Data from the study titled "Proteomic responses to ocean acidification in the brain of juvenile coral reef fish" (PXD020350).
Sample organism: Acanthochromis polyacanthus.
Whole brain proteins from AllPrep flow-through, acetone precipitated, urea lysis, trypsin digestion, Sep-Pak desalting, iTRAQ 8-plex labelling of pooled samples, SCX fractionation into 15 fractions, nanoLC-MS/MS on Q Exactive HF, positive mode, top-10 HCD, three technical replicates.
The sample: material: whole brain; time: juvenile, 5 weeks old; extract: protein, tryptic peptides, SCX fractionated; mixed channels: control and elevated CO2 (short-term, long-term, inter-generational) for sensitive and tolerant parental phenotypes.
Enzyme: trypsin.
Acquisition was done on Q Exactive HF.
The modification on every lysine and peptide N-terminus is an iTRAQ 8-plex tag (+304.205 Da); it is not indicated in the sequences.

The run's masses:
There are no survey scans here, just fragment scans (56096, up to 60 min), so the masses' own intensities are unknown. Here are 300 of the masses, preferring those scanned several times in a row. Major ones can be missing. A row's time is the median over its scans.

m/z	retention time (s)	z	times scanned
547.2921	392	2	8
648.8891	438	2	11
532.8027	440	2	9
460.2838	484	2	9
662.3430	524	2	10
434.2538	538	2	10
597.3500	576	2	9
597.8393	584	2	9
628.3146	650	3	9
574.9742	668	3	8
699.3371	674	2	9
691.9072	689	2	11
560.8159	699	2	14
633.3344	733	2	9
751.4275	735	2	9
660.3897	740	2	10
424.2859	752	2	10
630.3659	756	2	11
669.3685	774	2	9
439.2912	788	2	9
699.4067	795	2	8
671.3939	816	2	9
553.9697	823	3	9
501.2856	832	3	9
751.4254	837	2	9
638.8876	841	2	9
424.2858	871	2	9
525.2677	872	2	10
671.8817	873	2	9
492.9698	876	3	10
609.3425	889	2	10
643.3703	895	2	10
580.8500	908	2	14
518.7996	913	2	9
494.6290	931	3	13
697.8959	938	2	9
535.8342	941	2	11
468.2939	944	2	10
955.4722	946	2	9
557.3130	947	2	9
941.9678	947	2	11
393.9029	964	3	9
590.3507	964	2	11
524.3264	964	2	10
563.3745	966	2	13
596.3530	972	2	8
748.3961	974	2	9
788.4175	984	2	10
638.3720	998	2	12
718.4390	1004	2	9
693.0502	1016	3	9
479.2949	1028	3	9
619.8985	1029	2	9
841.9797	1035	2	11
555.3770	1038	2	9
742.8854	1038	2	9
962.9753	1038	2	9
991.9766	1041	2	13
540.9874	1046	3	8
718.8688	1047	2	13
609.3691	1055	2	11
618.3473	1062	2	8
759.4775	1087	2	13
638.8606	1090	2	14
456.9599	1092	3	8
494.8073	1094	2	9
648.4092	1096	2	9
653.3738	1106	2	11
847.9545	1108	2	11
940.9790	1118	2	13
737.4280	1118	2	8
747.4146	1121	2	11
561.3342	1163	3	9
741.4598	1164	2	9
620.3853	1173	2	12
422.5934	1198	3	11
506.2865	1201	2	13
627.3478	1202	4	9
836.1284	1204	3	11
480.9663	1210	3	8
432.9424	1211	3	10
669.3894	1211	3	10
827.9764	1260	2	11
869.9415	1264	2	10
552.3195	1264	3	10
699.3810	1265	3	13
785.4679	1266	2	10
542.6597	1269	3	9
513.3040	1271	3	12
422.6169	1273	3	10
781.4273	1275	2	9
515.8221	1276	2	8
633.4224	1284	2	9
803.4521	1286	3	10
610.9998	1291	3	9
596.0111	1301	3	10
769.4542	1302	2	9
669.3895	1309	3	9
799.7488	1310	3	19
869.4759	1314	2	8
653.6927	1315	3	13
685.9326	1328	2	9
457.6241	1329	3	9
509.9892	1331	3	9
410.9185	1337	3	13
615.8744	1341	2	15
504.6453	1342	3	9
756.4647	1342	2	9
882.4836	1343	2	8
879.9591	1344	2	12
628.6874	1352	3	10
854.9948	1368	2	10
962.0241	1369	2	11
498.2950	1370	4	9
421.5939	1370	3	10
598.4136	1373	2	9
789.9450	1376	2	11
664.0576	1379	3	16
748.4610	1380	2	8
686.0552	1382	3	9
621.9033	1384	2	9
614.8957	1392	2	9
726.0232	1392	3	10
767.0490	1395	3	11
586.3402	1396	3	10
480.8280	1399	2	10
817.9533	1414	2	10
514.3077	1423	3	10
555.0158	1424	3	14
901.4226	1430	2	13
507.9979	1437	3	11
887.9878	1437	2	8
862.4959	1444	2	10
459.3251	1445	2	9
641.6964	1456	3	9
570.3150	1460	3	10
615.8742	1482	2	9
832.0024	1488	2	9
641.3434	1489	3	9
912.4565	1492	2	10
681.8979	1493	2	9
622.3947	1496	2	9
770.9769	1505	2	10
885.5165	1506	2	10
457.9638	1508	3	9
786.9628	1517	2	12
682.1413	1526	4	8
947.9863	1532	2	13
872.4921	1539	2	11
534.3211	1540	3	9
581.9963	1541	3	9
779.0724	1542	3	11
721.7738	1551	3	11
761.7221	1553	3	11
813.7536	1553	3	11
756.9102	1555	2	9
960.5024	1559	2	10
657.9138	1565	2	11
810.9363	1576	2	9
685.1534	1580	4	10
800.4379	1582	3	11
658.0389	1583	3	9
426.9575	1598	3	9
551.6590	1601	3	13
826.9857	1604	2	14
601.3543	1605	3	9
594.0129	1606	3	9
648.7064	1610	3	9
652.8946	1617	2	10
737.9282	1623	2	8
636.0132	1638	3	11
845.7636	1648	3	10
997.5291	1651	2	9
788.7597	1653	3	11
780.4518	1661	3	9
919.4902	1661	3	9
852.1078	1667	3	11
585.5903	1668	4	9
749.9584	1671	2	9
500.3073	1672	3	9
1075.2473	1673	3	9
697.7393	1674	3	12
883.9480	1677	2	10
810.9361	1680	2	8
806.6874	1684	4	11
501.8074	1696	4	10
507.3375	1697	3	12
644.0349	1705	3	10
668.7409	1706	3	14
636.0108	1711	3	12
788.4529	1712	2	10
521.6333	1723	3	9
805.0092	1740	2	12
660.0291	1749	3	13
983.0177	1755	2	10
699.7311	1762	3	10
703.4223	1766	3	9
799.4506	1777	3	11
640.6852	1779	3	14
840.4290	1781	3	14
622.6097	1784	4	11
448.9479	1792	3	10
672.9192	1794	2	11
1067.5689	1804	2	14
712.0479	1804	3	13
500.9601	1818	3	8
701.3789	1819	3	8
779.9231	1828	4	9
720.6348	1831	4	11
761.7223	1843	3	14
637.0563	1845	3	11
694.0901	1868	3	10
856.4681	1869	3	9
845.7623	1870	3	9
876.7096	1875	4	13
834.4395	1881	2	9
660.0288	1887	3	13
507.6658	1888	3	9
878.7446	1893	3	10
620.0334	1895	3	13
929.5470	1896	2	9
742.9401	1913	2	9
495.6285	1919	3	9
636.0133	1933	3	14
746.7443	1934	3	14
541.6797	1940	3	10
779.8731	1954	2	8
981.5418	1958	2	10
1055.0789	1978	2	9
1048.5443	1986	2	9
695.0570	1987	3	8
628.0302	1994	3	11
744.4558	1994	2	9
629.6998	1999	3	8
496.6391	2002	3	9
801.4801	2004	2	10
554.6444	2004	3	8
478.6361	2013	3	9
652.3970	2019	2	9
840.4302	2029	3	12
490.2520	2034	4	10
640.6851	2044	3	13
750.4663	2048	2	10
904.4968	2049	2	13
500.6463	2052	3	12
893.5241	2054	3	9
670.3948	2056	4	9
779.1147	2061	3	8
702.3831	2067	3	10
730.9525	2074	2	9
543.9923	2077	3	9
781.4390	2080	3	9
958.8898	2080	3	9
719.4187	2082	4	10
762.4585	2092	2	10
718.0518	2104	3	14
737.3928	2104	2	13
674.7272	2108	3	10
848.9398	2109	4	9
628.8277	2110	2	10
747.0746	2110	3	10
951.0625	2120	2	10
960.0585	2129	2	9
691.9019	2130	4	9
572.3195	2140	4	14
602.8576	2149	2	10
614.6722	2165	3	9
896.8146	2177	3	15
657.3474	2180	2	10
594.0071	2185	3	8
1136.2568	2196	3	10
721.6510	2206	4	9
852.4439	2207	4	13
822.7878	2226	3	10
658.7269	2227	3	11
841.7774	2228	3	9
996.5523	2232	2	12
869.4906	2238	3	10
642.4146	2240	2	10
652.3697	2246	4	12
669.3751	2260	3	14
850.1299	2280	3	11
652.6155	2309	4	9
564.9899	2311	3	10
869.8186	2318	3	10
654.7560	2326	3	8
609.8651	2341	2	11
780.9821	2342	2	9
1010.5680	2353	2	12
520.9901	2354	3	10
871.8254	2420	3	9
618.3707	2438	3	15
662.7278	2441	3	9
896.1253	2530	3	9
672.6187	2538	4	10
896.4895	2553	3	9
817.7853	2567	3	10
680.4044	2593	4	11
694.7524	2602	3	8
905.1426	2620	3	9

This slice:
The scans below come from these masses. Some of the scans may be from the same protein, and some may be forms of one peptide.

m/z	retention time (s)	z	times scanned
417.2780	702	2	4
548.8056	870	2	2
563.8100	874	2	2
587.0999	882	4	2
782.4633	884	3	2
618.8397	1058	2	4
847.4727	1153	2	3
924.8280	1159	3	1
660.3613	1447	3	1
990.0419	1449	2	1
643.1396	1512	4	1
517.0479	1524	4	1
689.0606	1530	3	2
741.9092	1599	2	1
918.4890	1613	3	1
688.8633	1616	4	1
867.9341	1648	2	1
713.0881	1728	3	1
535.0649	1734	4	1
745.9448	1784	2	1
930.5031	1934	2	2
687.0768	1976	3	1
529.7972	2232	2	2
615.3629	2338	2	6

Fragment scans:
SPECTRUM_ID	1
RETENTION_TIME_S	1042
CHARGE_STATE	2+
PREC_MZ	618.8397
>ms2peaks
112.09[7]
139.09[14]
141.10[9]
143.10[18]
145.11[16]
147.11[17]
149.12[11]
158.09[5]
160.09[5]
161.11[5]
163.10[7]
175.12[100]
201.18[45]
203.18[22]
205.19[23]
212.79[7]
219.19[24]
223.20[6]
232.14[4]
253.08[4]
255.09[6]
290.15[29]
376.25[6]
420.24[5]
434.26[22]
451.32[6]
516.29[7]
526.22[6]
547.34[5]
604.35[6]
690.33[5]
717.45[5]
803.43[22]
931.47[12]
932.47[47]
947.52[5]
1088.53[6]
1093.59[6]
Putative peptide: ELGLTEDR
Confidence: 0.99
Next best: -
From: D-dopachrome decarboxylase (A0A3Q1FPP7)
Explained peaks: y1 (175.12), y2 (290.15), y7 (803.43), b1 (434.26), imm R-NH3 (112.09), b3 (604.35), y1-NH3 (158.09), y6 (690.33), b6 (947.52), b4 (717.45), b2 (547.34)

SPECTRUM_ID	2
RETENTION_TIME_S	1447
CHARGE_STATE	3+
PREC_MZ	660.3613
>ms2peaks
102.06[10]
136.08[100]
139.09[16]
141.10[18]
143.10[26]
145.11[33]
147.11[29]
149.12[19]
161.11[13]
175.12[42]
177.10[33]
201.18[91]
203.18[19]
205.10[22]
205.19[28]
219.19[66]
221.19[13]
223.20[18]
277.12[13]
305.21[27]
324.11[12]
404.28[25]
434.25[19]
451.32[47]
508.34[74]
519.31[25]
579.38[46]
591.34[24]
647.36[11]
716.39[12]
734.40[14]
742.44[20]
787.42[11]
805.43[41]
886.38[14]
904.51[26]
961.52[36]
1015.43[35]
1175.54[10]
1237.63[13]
Putative peptide: VDQSAVGFEYAGK
Confidence: 0.99
Next best: -
From: Cortactin (A0A3Q1FUY5)
Explained peaks: imm Y (136.08), y2 (508.34), y1 (451.32), y3 (579.38), b5 (805.43), b7 (961.52), int GF-CO (177.10), whole tag (305.21), b6 (904.51), b2 (519.31), b1 (404.28), int GF (205.10), y4 (742.44), b4 (734.40), b9 (1237.63), int FE (277.12), b4-H2O (716.39), b5-H2O (787.42), b3 (647.36), imm E (102.06)

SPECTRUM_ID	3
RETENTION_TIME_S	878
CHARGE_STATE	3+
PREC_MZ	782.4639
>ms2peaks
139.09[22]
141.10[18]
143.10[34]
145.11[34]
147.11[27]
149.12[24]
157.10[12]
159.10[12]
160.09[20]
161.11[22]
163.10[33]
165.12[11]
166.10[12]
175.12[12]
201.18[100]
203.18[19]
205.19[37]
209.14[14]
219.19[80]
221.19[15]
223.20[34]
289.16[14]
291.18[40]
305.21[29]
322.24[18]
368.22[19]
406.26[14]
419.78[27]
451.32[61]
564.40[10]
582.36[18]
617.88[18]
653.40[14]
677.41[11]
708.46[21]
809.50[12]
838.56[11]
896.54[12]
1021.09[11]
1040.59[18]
Putative peptide: TKPVEAAGSSTGSIK
Confidence: 0.99
Next best: -
From: Cortactin (A0A3Q1FUY5)
Explained peaks: y1 (451.32), whole tag (305.21), b2^2 (419.78), y4 (708.46), b6^2 (617.88), b5^2 (582.36), y8 (1040.59), b7^2 (653.40), b1 (406.26), y5 (809.50), y6 (896.54), b2 (838.56), y2 (564.40)

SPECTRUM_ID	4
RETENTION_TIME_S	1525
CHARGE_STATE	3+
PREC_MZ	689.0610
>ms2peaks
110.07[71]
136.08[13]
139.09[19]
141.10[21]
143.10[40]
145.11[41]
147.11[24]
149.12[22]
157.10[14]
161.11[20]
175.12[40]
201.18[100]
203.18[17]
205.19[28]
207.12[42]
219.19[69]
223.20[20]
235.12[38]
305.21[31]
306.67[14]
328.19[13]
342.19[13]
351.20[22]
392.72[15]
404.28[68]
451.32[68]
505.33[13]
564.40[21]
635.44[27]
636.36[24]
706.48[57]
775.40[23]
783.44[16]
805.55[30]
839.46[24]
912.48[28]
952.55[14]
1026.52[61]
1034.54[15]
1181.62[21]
Putative peptide: VTMFENPHVAAIK
Confidence: 0.99
Next best: -
From: Guanine nucleotide-binding protein subunit alpha (A0A3Q1FSV1)
Explained peaks: imm H (110.07), y1 (451.32), b1 (404.28), b6 (1026.52), y4 (706.48), whole tag (305.21), y5 (805.55), b5 (912.48), y3 (635.44), b3 (636.36), y2 (564.40), b4 (783.44), b2 (505.33)

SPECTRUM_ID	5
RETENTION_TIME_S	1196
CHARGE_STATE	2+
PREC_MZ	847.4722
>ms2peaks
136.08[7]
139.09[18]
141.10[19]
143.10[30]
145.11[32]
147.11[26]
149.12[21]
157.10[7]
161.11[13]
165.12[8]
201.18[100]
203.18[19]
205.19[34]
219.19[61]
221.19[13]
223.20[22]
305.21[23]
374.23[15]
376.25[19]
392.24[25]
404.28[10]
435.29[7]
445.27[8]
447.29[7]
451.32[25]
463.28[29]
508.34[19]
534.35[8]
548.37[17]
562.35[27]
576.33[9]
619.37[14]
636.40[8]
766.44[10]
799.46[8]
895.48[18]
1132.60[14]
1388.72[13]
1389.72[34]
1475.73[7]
Putative peptide: SAVGFEYQGK
Confidence: 0.99
Next best: -
From: Cortactin (A0A3Q1FUY5)
Explained peaks: b2 (463.28), b3 (562.35), y1 (451.32), b1 (392.24), whole tag (305.21), y2 (508.34), b6 (895.48), b4 (619.37), y7 (1132.60), b5 (766.44), b2-H2O (445.27), y4 (799.46), a3 (534.35), y3 (636.40), a2 (435.29), imm Y (136.08)

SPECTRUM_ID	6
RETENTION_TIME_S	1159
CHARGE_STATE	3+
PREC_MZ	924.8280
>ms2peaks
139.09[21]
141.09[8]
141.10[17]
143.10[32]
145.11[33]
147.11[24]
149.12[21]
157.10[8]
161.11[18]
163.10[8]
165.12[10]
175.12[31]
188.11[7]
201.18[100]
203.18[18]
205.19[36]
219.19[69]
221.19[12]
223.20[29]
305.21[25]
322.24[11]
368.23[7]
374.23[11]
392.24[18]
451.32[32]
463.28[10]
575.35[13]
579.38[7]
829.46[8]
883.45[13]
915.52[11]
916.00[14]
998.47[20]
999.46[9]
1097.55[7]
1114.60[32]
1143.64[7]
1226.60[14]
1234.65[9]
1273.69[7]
Putative peptide: SAGTFDDVEKPTSSYQK
Confidence: 0.99
Next best: -
From: Cortactin (A0A3Q1FUY5)
Explained peaks: y1 (451.32), y7 (1114.60), whole tag (305.21), b7 (998.47), b1 (392.24), b9 (1226.60), b6 (883.45), b2 (463.28), y4 (829.46), y2 (579.38), b8 (1097.55)

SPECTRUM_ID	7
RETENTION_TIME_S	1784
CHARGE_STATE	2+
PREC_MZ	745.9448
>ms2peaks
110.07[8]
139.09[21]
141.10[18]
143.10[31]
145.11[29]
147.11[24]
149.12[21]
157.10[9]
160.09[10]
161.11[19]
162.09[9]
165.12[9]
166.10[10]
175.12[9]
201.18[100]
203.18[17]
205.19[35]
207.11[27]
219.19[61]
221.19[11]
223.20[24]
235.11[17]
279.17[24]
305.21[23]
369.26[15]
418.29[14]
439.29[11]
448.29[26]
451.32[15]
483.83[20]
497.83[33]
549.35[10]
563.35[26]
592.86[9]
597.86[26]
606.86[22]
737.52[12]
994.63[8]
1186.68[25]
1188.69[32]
Putative peptide: KGTVMSFL
Confidence: 0.98
Next best: -
From: D-dopachrome decarboxylase (A0A3Q1FPP7)
Explained peaks: b4^2 (497.83), b5^2 (563.35), b6-H2O^2 (597.86), y2 (279.17), whole tag (305.21), b6^2 (606.86), b1 (737.52)

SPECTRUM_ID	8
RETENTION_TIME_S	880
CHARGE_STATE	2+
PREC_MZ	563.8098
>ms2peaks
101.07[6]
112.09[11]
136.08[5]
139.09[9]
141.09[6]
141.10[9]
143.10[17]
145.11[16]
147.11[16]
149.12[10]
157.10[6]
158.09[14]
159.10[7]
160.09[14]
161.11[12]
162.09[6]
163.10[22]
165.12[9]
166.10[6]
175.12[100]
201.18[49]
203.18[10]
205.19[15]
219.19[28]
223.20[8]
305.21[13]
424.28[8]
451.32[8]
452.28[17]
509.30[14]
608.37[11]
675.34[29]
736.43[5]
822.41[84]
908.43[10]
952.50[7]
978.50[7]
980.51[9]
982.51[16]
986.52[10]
Putative peptide: FGVQTDR
Confidence: 0.99
Next best: -
From: Cortactin (A0A3Q1FUY5)
Explained peaks: y1 (175.12), y6 (675.34), b1 (452.28), y1-NH3 (158.09), b2 (509.30), whole tag (305.21), b3 (608.37), imm R-NH3 (112.09), a1 (424.28), b6 (952.50), imm Q (101.07), b4 (736.43)

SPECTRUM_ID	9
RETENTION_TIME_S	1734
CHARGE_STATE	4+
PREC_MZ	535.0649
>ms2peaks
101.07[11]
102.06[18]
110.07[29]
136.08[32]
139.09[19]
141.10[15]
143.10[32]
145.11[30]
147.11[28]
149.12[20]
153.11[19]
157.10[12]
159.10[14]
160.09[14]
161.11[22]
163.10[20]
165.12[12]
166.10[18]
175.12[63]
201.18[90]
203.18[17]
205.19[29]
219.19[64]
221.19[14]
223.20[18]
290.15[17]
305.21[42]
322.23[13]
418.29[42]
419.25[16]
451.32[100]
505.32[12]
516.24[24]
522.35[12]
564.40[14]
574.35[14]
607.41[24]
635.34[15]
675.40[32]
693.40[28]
Putative peptide: LSSTIAAALGKPEDR
Confidence: 0.90
Next best: -
From: D-dopachrome decarboxylase (A0A3Q1FPP7)
Explained peaks: y1 (175.12), b1 (418.29), whole tag (305.21), b4-H2O (675.40), b4 (693.40), y4 (516.24), imm E (102.06), y2 (290.15), b3-H2O (574.35), b2 (505.32)

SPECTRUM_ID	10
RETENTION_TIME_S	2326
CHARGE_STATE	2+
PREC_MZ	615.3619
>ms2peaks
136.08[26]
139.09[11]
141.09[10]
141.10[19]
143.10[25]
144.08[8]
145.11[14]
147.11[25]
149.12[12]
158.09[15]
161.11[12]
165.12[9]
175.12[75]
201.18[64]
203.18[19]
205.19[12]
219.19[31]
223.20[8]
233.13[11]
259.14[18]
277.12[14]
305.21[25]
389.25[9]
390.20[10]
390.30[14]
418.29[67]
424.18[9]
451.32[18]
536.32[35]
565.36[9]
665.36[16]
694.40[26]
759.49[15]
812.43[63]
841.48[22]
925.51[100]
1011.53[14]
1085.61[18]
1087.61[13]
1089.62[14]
Putative peptide: IFEFLTR
Confidence: 0.99
Next best: -
From: D-dopachrome decarboxylase (A0A3Q1FPP7)
Explained peaks: y1 (175.12), b1 (418.29), y6 (812.43), y4 (536.32), b3 (694.40), whole tag (305.21), b4 (841.48), y2-NH3 (259.14), y5 (665.36), y1-NH3 (158.09), a1 (390.30), int EFL (390.20), b2 (565.36), int FEF (424.18), y3 (389.25)

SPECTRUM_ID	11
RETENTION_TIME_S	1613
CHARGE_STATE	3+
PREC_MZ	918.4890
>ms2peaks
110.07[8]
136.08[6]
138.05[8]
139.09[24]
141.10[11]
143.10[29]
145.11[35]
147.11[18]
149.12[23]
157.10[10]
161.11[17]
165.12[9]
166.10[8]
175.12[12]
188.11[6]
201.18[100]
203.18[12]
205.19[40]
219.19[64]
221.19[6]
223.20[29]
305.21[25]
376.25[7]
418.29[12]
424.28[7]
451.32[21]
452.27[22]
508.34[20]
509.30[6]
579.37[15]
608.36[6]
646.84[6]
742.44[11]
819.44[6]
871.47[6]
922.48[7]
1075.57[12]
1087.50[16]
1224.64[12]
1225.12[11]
Putative peptide: FGVQADRVDQSAVGFEYAGK picked at isotope +1
Confidence: 0.98
Next best: -
From: Cortactin (A0A3Q1FUY5)
Explained peaks: whole tag (305.21), b1 (452.27), y1 (451.32), y2 (508.34), y3 (579.37), y7 (1075.57), y4 (742.44), b6 (922.48), a1 (424.28), imm Y (136.08), b3 (608.36), b2 (509.30), b9^2 (646.84), y5 (871.47)

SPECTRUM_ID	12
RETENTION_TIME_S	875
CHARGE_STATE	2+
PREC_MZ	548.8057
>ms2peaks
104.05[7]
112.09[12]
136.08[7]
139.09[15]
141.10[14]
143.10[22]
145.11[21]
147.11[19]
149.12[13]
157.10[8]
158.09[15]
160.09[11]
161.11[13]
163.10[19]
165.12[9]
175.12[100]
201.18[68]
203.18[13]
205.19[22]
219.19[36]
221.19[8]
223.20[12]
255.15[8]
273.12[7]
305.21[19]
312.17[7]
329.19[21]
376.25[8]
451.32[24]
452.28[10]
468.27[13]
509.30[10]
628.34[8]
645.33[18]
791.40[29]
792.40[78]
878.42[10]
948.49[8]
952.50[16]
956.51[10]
Putative peptide: FGVQADR
Confidence: 0.95
Next best: -
From: Cortactin (A0A3Q1FUY5)
Explained peaks: y1 (175.12), y6 (645.33), y1-NH3 (158.09), imm R-NH3 (112.09), b2 (509.30), b1 (452.28), y2-NH3 (273.12)

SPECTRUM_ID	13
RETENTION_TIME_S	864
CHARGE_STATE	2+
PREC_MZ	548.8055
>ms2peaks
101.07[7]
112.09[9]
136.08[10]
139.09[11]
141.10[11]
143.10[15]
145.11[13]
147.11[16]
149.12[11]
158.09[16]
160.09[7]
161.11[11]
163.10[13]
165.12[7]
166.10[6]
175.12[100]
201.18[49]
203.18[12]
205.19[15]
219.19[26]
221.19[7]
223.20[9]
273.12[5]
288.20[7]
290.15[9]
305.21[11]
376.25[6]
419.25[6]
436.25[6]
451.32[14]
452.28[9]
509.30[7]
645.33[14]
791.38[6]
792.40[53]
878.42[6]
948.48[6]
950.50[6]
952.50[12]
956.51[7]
Same precursor as scan 12 and at about the same time. Shared peaks include that scan's b2, y1 and y6.
Putative peptide: FGVQADR
Confidence: 0.99
Next best: -
From: Cortactin (A0A3Q1FUY5)
Explained peaks: y1 (175.12), y1-NH3 (158.09), y6 (645.33), y2 (290.15), imm R-NH3 (112.09), b2 (509.30), imm Q (101.07), y2-NH3 (273.12)

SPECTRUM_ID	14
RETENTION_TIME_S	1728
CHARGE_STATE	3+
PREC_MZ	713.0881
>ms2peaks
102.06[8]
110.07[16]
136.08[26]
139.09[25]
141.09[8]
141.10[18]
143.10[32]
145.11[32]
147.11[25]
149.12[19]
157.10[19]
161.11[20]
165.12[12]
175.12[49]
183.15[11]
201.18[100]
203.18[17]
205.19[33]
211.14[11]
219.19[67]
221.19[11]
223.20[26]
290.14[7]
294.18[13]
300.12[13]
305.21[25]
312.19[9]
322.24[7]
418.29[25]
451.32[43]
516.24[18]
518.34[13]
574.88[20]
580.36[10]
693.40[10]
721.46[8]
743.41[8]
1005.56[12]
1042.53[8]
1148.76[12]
The same neutral mass as scan 9, at another charge and at about the same time. Recurring here: that scan's b1, b4, y1, y2 and y4.
Putative peptide: LSSTIAAALGKPEDR
Confidence: 0.90
Next best: -
From: D-dopachrome decarboxylase (A0A3Q1FPP7)
Explained peaks: y1 (175.12), whole tag (305.21), b1 (418.29), y4 (516.24), y6 (1005.56), b4 (693.40), imm E (102.06), y2 (290.14)

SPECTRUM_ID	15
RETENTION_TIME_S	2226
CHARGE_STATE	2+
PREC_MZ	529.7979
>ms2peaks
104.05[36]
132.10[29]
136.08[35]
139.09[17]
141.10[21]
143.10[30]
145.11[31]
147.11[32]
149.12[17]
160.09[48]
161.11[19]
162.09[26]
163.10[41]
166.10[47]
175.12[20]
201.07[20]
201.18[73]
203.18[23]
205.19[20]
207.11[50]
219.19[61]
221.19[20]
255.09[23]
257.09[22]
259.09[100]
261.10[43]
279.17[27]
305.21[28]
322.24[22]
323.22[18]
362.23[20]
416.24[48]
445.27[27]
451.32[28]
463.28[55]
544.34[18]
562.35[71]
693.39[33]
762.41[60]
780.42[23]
Putative peptide: GTVMSFL
Confidence: 0.99
Next best: -
From: D-dopachrome decarboxylase (A0A3Q1FPP7)
Explained peaks: b3 (562.35), b5-H2O (762.41), b2 (463.28), imm M (104.05), b4 (693.39), y1 (132.10), whole tag (305.21), y2 (279.17), b2-H2O (445.27), b5 (780.42), b1 (362.23), b3-H2O (544.34)

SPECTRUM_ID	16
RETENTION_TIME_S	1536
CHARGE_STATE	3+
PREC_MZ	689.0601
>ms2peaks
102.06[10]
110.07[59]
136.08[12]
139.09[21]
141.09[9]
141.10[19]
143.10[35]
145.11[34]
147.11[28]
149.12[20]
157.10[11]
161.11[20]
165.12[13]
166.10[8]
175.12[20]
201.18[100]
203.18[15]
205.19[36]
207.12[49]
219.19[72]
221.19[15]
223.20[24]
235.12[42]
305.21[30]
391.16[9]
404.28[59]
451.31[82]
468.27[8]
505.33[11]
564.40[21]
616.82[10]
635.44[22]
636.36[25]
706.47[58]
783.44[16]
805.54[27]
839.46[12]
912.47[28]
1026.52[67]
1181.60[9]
Same precursor as scan 4 and at about the same time. The peaks in common include that scan's b4, b5, b6, y1, y2, y3, y4 and y5.
Putative peptide: VTMFENPHVAAIK
Confidence: 0.99
Next best: -
From: Guanine nucleotide-binding protein subunit alpha (A0A3Q1FSV1)
Explained peaks: y1 (451.31), b6 (1026.52), imm H (110.07), b1 (404.28), y4 (706.47), whole tag (305.21), b5 (912.47), y5 (805.54), y3 (635.44), y2 (564.40), b4 (783.44), b2 (505.33), imm E (102.06), int FEN (391.16)

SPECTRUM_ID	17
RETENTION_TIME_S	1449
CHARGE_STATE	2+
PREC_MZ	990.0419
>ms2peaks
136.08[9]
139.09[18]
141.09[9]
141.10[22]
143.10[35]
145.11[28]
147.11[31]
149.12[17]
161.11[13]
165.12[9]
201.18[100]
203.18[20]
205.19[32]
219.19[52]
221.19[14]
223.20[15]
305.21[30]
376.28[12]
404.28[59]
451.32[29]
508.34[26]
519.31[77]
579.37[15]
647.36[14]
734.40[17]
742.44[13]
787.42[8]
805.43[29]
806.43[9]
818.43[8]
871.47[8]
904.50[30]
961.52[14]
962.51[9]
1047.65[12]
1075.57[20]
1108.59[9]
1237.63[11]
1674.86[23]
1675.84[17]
The same neutral mass as scan 2, in a different charge state and at about the same time. Shared peaks include that scan's b5, b6, b7, b9, y1, y2, y3 and y4.
Putative peptide: VDQSAVGFEYAGK
Confidence: 0.99
Next best: -
From: Cortactin (A0A3Q1FUY5)
Explained peaks: b2 (519.31), b1 (404.28), whole tag (305.21), b6 (904.50), b5 (805.43), y1 (451.32), y2 (508.34), y7 (1075.57), b4 (734.40), y3 (579.37), b7 (961.52), b3 (647.36), y4 (742.44), a1 (376.28), b9 (1237.63), imm Y (136.08), b8 (1108.59), b5-H2O (787.42), y5 (871.47)

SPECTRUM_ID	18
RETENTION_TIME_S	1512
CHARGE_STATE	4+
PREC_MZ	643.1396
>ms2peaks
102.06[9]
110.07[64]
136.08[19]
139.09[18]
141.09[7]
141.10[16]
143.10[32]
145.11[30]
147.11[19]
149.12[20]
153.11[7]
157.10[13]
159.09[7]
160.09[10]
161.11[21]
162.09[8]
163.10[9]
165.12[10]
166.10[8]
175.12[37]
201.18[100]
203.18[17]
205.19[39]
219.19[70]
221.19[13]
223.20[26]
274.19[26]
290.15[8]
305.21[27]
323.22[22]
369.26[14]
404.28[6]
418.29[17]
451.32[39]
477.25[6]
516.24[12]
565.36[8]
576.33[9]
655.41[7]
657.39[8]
Compared with scan 14, this peptide measures about 432.29 Da heavier. The peaks in common include that scan's y1, y2 and y4.
Putative peptide: KLSSTIAAALGKPEDR
Confidence: 0.90
Next best: -
From: D-dopachrome decarboxylase (A0A3Q1FPP7)
Explained peaks: y1 (175.12), whole tag (305.21), b1^2 (369.26), y4 (516.24), imm E (102.06), y2 (290.15), y10-H2O^2 (657.39), b7^2 (655.41)

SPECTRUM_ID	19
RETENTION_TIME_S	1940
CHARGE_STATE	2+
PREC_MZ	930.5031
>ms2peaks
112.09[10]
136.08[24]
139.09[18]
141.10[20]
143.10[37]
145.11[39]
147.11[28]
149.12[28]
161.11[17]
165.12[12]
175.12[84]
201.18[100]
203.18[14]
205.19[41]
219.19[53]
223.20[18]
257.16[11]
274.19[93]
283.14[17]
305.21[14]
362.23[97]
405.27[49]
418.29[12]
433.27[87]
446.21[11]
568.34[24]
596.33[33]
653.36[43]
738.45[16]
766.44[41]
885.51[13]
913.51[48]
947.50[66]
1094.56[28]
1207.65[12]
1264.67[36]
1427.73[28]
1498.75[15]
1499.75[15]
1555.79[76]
Putative peptide: GAYGLFPANYVEVR
Confidence: 0.99
Next best: -
From: Cortactin (A0A3Q1FUY5)
Explained peaks: b1 (362.23), y2 (274.19), b2 (433.27), y1 (175.12), y8 (947.50), a2 (405.27), b6 (913.51), b4 (653.36), b5 (766.44), y11 (1264.67), b3 (596.33), y12 (1427.73), y9 (1094.56), a3 (568.34), imm Y (136.08), int PAN (283.14), a5 (738.45), whole tag (305.21), y10 (1207.65), y2-NH3 (257.16), int PANY (446.21), imm R-NH3 (112.09)

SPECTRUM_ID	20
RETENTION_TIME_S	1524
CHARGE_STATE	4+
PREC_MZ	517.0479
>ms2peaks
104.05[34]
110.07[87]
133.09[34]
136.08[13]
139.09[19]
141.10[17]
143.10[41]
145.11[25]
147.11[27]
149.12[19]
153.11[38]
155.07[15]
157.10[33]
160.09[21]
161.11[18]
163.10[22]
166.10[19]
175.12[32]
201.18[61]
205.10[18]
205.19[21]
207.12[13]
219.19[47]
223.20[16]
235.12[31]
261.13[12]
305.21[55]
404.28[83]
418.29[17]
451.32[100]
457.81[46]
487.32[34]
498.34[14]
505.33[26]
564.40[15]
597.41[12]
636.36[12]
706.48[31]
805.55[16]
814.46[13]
Same neutral mass as scan 4, in a different charge state and at about the same time. The peaks in common include that scan's b1, b2, y1, y2, y4 and y5.
Putative peptide: VTMFENPHVAAIK
Confidence: 0.99
Next best: -
From: Guanine nucleotide-binding protein subunit alpha (A0A3Q1FSV1)
Explained peaks: y1 (451.32), imm H (110.07), b1 (404.28), whole tag (305.21), b2-H2O (487.32), imm M (104.05), y4 (706.48), b2 (505.33), y5 (805.55), y2 (564.40)

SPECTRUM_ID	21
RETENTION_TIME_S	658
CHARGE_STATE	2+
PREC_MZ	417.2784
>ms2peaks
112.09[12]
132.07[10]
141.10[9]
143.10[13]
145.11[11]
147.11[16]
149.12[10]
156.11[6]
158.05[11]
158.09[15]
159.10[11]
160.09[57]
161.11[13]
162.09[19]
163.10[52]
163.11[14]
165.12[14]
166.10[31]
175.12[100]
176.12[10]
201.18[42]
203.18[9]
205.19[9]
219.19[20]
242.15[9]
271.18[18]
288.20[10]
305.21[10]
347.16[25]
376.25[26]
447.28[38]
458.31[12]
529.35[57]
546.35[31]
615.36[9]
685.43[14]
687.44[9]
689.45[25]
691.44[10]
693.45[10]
Putative peptide: not identified

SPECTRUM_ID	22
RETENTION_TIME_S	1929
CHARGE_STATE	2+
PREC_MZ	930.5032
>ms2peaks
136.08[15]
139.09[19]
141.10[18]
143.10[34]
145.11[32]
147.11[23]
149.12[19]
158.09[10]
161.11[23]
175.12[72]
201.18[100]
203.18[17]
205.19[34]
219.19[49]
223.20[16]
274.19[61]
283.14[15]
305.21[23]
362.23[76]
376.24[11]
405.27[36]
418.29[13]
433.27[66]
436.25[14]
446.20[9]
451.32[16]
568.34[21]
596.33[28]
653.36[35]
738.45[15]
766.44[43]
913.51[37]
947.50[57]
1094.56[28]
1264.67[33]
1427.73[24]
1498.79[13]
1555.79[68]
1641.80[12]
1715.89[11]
The same precursor as scan 19 and at about the same time. Recurring here: that scan's b5, b6, y1, y2, y8, y9, y11 and y12.
Putative peptide: GAYGLFPANYVEVR
Confidence: 0.99
Next best: -
From: Cortactin (A0A3Q1FUY5)
Explained peaks: b1 (362.23), y1 (175.12), b2 (433.27), y2 (274.19), y8 (947.50), b5 (766.44), b6 (913.51), a2 (405.27), b4 (653.36), y11 (1264.67), y9 (1094.56), b3 (596.33), y12 (1427.73), a3 (568.34), imm Y (136.08), int PAN (283.14), a5 (738.45), y1-NH3 (158.09), int PANY (446.20)

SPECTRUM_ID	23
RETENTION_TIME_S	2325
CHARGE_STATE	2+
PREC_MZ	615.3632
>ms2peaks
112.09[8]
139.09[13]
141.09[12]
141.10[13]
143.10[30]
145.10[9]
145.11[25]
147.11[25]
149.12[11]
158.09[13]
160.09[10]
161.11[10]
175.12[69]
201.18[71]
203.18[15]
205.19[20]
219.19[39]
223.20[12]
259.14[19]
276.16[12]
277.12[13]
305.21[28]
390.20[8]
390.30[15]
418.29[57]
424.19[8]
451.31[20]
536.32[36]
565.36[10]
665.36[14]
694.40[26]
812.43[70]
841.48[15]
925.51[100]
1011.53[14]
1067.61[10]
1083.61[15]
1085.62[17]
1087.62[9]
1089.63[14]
The same precursor as scan 10 and at about the same time. Shared peaks include scan 10's b1, b2, b3, b4, y1, y4, y5 and y6.
Putative peptide: IFEFLTR
Confidence: 0.99
Next best: -
From: D-dopachrome decarboxylase (A0A3Q1FPP7)
Explained peaks: y6 (812.43), y1 (175.12), b1 (418.29), y4 (536.32), whole tag (305.21), b3 (694.40), y2-NH3 (259.14), a1 (390.30), b4 (841.48), y5 (665.36), y1-NH3 (158.09), y2 (276.16), b2 (565.36), imm R-NH3 (112.09), int FEF (424.19), int EFL (390.20)

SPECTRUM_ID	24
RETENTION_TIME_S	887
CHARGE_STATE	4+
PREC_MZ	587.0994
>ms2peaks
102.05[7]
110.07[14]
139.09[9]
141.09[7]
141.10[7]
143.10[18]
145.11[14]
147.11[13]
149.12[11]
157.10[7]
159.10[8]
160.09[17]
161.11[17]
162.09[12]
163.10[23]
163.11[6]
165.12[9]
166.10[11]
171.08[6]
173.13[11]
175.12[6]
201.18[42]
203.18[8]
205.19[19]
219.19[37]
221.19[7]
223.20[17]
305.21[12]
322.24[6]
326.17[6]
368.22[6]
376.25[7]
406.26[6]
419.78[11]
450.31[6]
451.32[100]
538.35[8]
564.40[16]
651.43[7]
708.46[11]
Same neutral mass as scan 3, at another charge and at about the same time. Shared peaks include that scan's b1, b2^2, y1, y2 and y4.
Putative peptide: TKPVEAAGSSTGSIK
Confidence: 0.90
Next best: -
From: Cortactin (A0A3Q1FUY5)
Explained peaks: y1 (451.32), y2 (564.40), whole tag (305.21), y4 (708.46), b2^2 (419.78), y3 (651.43), imm E (102.05), int PVE (326.17), b1 (406.26)

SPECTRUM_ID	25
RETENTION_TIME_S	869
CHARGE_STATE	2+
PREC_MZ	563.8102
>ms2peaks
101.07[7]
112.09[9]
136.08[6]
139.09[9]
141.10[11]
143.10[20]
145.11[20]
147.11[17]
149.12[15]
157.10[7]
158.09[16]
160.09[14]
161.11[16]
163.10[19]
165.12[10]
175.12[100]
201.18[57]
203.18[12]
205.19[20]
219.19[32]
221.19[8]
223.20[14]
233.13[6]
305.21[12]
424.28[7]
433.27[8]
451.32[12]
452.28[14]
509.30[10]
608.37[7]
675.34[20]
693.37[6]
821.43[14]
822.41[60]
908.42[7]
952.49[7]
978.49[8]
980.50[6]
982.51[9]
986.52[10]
Same precursor as scan 8 and at about the same time. Recurring here: scan 8's b1, b2, b3, b6, y1 and y6.
Putative peptide: FGVQTDR
Confidence: 0.95
Next best: -
From: Cortactin (A0A3Q1FUY5)
Explained peaks: y1 (175.12), y6 (675.34), y1-NH3 (158.09), b1 (452.28), whole tag (305.21), b2 (509.30), imm R-NH3 (112.09), b6 (952.49), imm Q (101.07), a1 (424.28), b3 (608.37)

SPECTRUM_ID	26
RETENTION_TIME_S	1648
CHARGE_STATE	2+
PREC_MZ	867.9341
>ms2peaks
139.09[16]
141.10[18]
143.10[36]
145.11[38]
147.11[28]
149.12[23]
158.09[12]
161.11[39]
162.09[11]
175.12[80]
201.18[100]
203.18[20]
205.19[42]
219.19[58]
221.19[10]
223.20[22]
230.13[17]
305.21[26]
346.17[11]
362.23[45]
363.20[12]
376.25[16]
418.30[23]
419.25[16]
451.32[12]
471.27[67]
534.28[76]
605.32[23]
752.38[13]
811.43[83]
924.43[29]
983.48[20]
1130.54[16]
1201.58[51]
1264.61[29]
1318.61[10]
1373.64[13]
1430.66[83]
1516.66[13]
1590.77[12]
Putative peptide: GGDAFGDTSFLSTR
Confidence: 0.99
Next best: -
From: CDC42 effector protein (Rho GTPase binding) 4b (A0A3Q1FWG2)
Explained peaks: y7 (811.43), y1 (175.12), b3 (534.28), y11 (1201.58), b1 (362.23), b7 (924.43), whole tag (305.21), b4 (605.32), y9 (983.48), y10 (1130.54), b2 (419.25), y13 (1373.64), b5 (752.38), y1-NH3 (158.09), y3 (363.20), y3-NH3 (346.17)

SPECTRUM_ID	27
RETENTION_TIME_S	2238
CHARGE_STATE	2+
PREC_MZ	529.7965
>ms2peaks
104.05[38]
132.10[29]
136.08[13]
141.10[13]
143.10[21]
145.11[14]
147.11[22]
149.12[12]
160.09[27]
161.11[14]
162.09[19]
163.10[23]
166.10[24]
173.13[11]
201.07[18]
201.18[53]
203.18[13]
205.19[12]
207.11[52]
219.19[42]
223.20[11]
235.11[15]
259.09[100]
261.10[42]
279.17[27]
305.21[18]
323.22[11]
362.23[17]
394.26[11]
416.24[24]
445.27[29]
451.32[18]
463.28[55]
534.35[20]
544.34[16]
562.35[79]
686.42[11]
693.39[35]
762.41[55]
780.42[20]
Same precursor as scan 15 and at about the same time. The peaks in common include scan 15's b1, b2, b3, b4, b5, y1 and y2.
Putative peptide: GTVMSFL
Confidence: 0.99
Next best: -
From: D-dopachrome decarboxylase (A0A3Q1FPP7)
Explained peaks: b3 (562.35), b2 (463.28), b5-H2O (762.41), imm M (104.05), b4 (693.39), y1 (132.10), b2-H2O (445.27), y2 (279.17), a3 (534.35), b5 (780.42), whole tag (305.21), b1 (362.23), b3-H2O (544.34)

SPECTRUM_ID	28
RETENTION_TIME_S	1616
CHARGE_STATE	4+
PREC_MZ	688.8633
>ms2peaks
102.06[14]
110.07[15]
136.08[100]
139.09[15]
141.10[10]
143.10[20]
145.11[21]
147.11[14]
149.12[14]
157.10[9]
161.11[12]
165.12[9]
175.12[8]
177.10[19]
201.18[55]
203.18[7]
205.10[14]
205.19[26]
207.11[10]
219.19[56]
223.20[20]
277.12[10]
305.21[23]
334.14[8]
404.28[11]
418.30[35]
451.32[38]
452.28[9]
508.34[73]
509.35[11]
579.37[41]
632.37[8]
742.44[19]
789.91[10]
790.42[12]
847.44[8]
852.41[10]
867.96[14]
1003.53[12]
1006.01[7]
Against scan 17, the neutral mass is about 773.35 Da heavier. The peaks in common include scan 17's y1, y2, y3 and y4.
Putative peptide: FGVQADRVDQSAVGFEYAGK
Confidence: 0.90
Next best: -
From: Cortactin (A0A3Q1FUY5)
Explained peaks: imm Y (136.08), y2 (508.34), y3 (579.37), y1 (451.32), whole tag (305.21), y4 (742.44), b14^2 (867.96), imm E (102.06), b12^2 (789.91), b1 (452.28), int GFE (334.14), b16^2 (1006.01)

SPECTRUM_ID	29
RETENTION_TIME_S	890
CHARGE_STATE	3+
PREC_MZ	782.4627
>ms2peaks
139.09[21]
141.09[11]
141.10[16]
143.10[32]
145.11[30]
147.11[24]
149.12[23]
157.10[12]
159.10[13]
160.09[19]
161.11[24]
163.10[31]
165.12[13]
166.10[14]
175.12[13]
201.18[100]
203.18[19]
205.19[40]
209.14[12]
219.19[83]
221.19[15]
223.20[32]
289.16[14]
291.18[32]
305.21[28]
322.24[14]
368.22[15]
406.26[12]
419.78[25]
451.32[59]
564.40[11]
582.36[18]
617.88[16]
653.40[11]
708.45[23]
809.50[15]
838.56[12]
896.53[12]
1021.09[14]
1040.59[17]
Same neutral mass as scan 24, at another charge and at about the same time. Shared peaks include scan 24's b1, b2^2, y1, y2 and y4.
Putative peptide: TKPVEAAGSSTGSIK
Confidence: 0.99
Next best: -
From: Cortactin (A0A3Q1FUY5)
Explained peaks: y1 (451.32), whole tag (305.21), b2^2 (419.78), y4 (708.45), b5^2 (582.36), y8 (1040.59), b6^2 (617.88), y5 (809.50), b1 (406.26), b2 (838.56), y6 (896.53), b7^2 (653.40), y2 (564.40)

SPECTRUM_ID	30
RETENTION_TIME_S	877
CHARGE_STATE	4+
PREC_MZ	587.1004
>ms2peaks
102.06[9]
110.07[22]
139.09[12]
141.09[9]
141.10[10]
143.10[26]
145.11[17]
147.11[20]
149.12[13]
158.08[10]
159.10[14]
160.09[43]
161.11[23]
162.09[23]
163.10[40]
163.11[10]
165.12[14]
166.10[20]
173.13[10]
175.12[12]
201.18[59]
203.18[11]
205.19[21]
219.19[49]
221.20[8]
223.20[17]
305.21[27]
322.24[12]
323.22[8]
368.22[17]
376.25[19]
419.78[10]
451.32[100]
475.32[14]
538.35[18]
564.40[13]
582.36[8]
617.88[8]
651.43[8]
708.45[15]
The same neutral mass as scan 3, at another charge and at about the same time. Shared peaks include scan 3's b2^2, b5^2, b6^2, y1, y2 and y4.
Putative peptide: TKPVEAAGSSTGSIK
Confidence: 0.99
Next best: -
From: Cortactin (A0A3Q1FUY5)
Explained peaks: y1 (451.32), whole tag (305.21), y4 (708.45), y2 (564.40), b2^2 (419.78), imm E (102.06), b5^2 (582.36), b6^2 (617.88), y3 (651.43)

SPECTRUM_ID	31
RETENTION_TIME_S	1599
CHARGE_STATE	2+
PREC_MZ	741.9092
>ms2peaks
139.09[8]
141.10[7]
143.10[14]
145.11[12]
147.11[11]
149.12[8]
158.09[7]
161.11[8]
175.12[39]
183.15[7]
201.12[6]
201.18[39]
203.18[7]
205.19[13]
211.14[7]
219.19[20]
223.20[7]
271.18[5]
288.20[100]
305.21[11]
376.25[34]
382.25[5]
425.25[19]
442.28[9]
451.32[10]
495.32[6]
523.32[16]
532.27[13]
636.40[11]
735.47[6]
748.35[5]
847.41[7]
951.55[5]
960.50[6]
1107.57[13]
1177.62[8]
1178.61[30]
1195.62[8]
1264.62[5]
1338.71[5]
Putative peptide: AFIVTDEDIR
Confidence: 0.99
Next best: -
From: Methyl-CpG binding domain protein 3a (A0A3Q1EIB5)
Explained peaks: y2 (288.20), y1 (175.12), b1 (376.25), b2 (523.32), y9 (1107.57), y4 (532.27), b3 (636.40), whole tag (305.21), b8 (1195.62), y7 (847.41), y1-NH3 (158.09), int VT (201.12), a2 (495.32), b4 (735.47), y8 (960.50), y2-NH3 (271.18), b6 (951.55), y6 (748.35)

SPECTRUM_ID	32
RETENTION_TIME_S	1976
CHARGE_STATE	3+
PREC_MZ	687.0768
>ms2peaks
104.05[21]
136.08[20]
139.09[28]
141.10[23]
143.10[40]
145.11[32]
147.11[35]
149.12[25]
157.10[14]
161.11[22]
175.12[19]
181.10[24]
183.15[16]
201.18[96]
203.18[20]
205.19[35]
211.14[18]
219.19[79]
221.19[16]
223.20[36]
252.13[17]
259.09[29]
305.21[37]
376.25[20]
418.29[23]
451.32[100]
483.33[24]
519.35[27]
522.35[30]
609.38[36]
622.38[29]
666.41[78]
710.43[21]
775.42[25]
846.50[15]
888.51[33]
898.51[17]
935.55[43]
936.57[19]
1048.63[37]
Putative peptide: TLFPTALISTTSAK
Confidence: 0.98
Next best: -
From: EGF-like domain-containing protein (A0A3Q1FYU6)
Explained peaks: y1 (451.32), b3 (666.41), b6 (935.55), b7 (1048.63), whole tag (305.21), y3 (609.38), y2 (522.35), b2 (519.35), y4 (710.43), y6 (898.51), b5-H2O (846.50)

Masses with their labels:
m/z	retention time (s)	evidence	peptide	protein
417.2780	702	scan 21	unknown	-
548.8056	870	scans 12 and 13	FGVQADR	Cortactin (A0A3Q1FUY5)
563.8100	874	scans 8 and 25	FGVQTDR	Cortactin (A0A3Q1FUY5)
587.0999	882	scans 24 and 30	TKPVEAAGSSTGSIK	Cortactin (A0A3Q1FUY5)
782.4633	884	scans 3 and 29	TKPVEAAGSSTGSIK	Cortactin (A0A3Q1FUY5)
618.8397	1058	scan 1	ELGLTEDR	D-dopachrome decarboxylase (A0A3Q1FPP7)
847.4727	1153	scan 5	SAVGFEYQGK	Cortactin (A0A3Q1FUY5)
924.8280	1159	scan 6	SAGTFDDVEKPTSSYQK	Cortactin (A0A3Q1FUY5)
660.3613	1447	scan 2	VDQSAVGFEYAGK	Cortactin (A0A3Q1FUY5)
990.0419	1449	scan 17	VDQSAVGFEYAGK	Cortactin (A0A3Q1FUY5)
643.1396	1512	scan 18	KLSSTIAAALGKPEDR	D-dopachrome decarboxylase (A0A3Q1FPP7)
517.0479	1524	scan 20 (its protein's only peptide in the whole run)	VTMFENPHVAAIK	Guanine nucleotide-binding protein subunit alpha (A0A3Q1FSV1) (rests on one peptide)
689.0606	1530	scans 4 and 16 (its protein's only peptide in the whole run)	VTMFENPHVAAIK	Guanine nucleotide-binding protein subunit alpha (A0A3Q1FSV1) (rests on one peptide)
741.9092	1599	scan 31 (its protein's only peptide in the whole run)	AFIVTDEDIR	Methyl-CpG binding domain protein 3a (A0A3Q1EIB5) (rests on one peptide)
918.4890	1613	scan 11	FGVQADRVDQSAVGFEYAGK picked at isotope +1	Cortactin (A0A3Q1FUY5)
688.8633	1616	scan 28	FGVQADRVDQSAVGFEYAGK	Cortactin (A0A3Q1FUY5)
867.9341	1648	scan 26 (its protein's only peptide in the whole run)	GGDAFGDTSFLSTR	CDC42 effector protein (Rho GTPase binding) 4b (A0A3Q1FWG2) (rests on one peptide)
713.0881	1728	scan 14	LSSTIAAALGKPEDR	D-dopachrome decarboxylase (A0A3Q1FPP7)
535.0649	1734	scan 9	LSSTIAAALGKPEDR	D-dopachrome decarboxylase (A0A3Q1FPP7)
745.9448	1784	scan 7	KGTVMSFL	D-dopachrome decarboxylase (A0A3Q1FPP7)
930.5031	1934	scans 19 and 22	GAYGLFPANYVEVR	Cortactin (A0A3Q1FUY5)
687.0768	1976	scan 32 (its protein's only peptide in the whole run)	TLFPTALISTTSAK	EGF-like domain-containing protein (A0A3Q1FYU6) (rests on one peptide)
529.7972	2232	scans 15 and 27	GTVMSFL	D-dopachrome decarboxylase (A0A3Q1FPP7)
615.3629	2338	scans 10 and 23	IFEFLTR	D-dopachrome decarboxylase (A0A3Q1FPP7)

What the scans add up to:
- Scans 1, 7, 9, 10, 14, 15, 18, 23 and 27: 6 peptides of D-dopachrome decarboxylase (A0A3Q1FPP7). These scans cover residues 58-73, 117-131 and 147-154 of its 154 residues.
- Scans 2, 3, 5, 6, 8, 11, 12, 13, 17, 19, 22, 24, 25, 28, 29 and 30: 8 peptides of Cortactin (A0A3Q1FUY5). These scans cover residues 125-144, 172-181, 199-205, 283-314 and 442-455 of its 456 residues.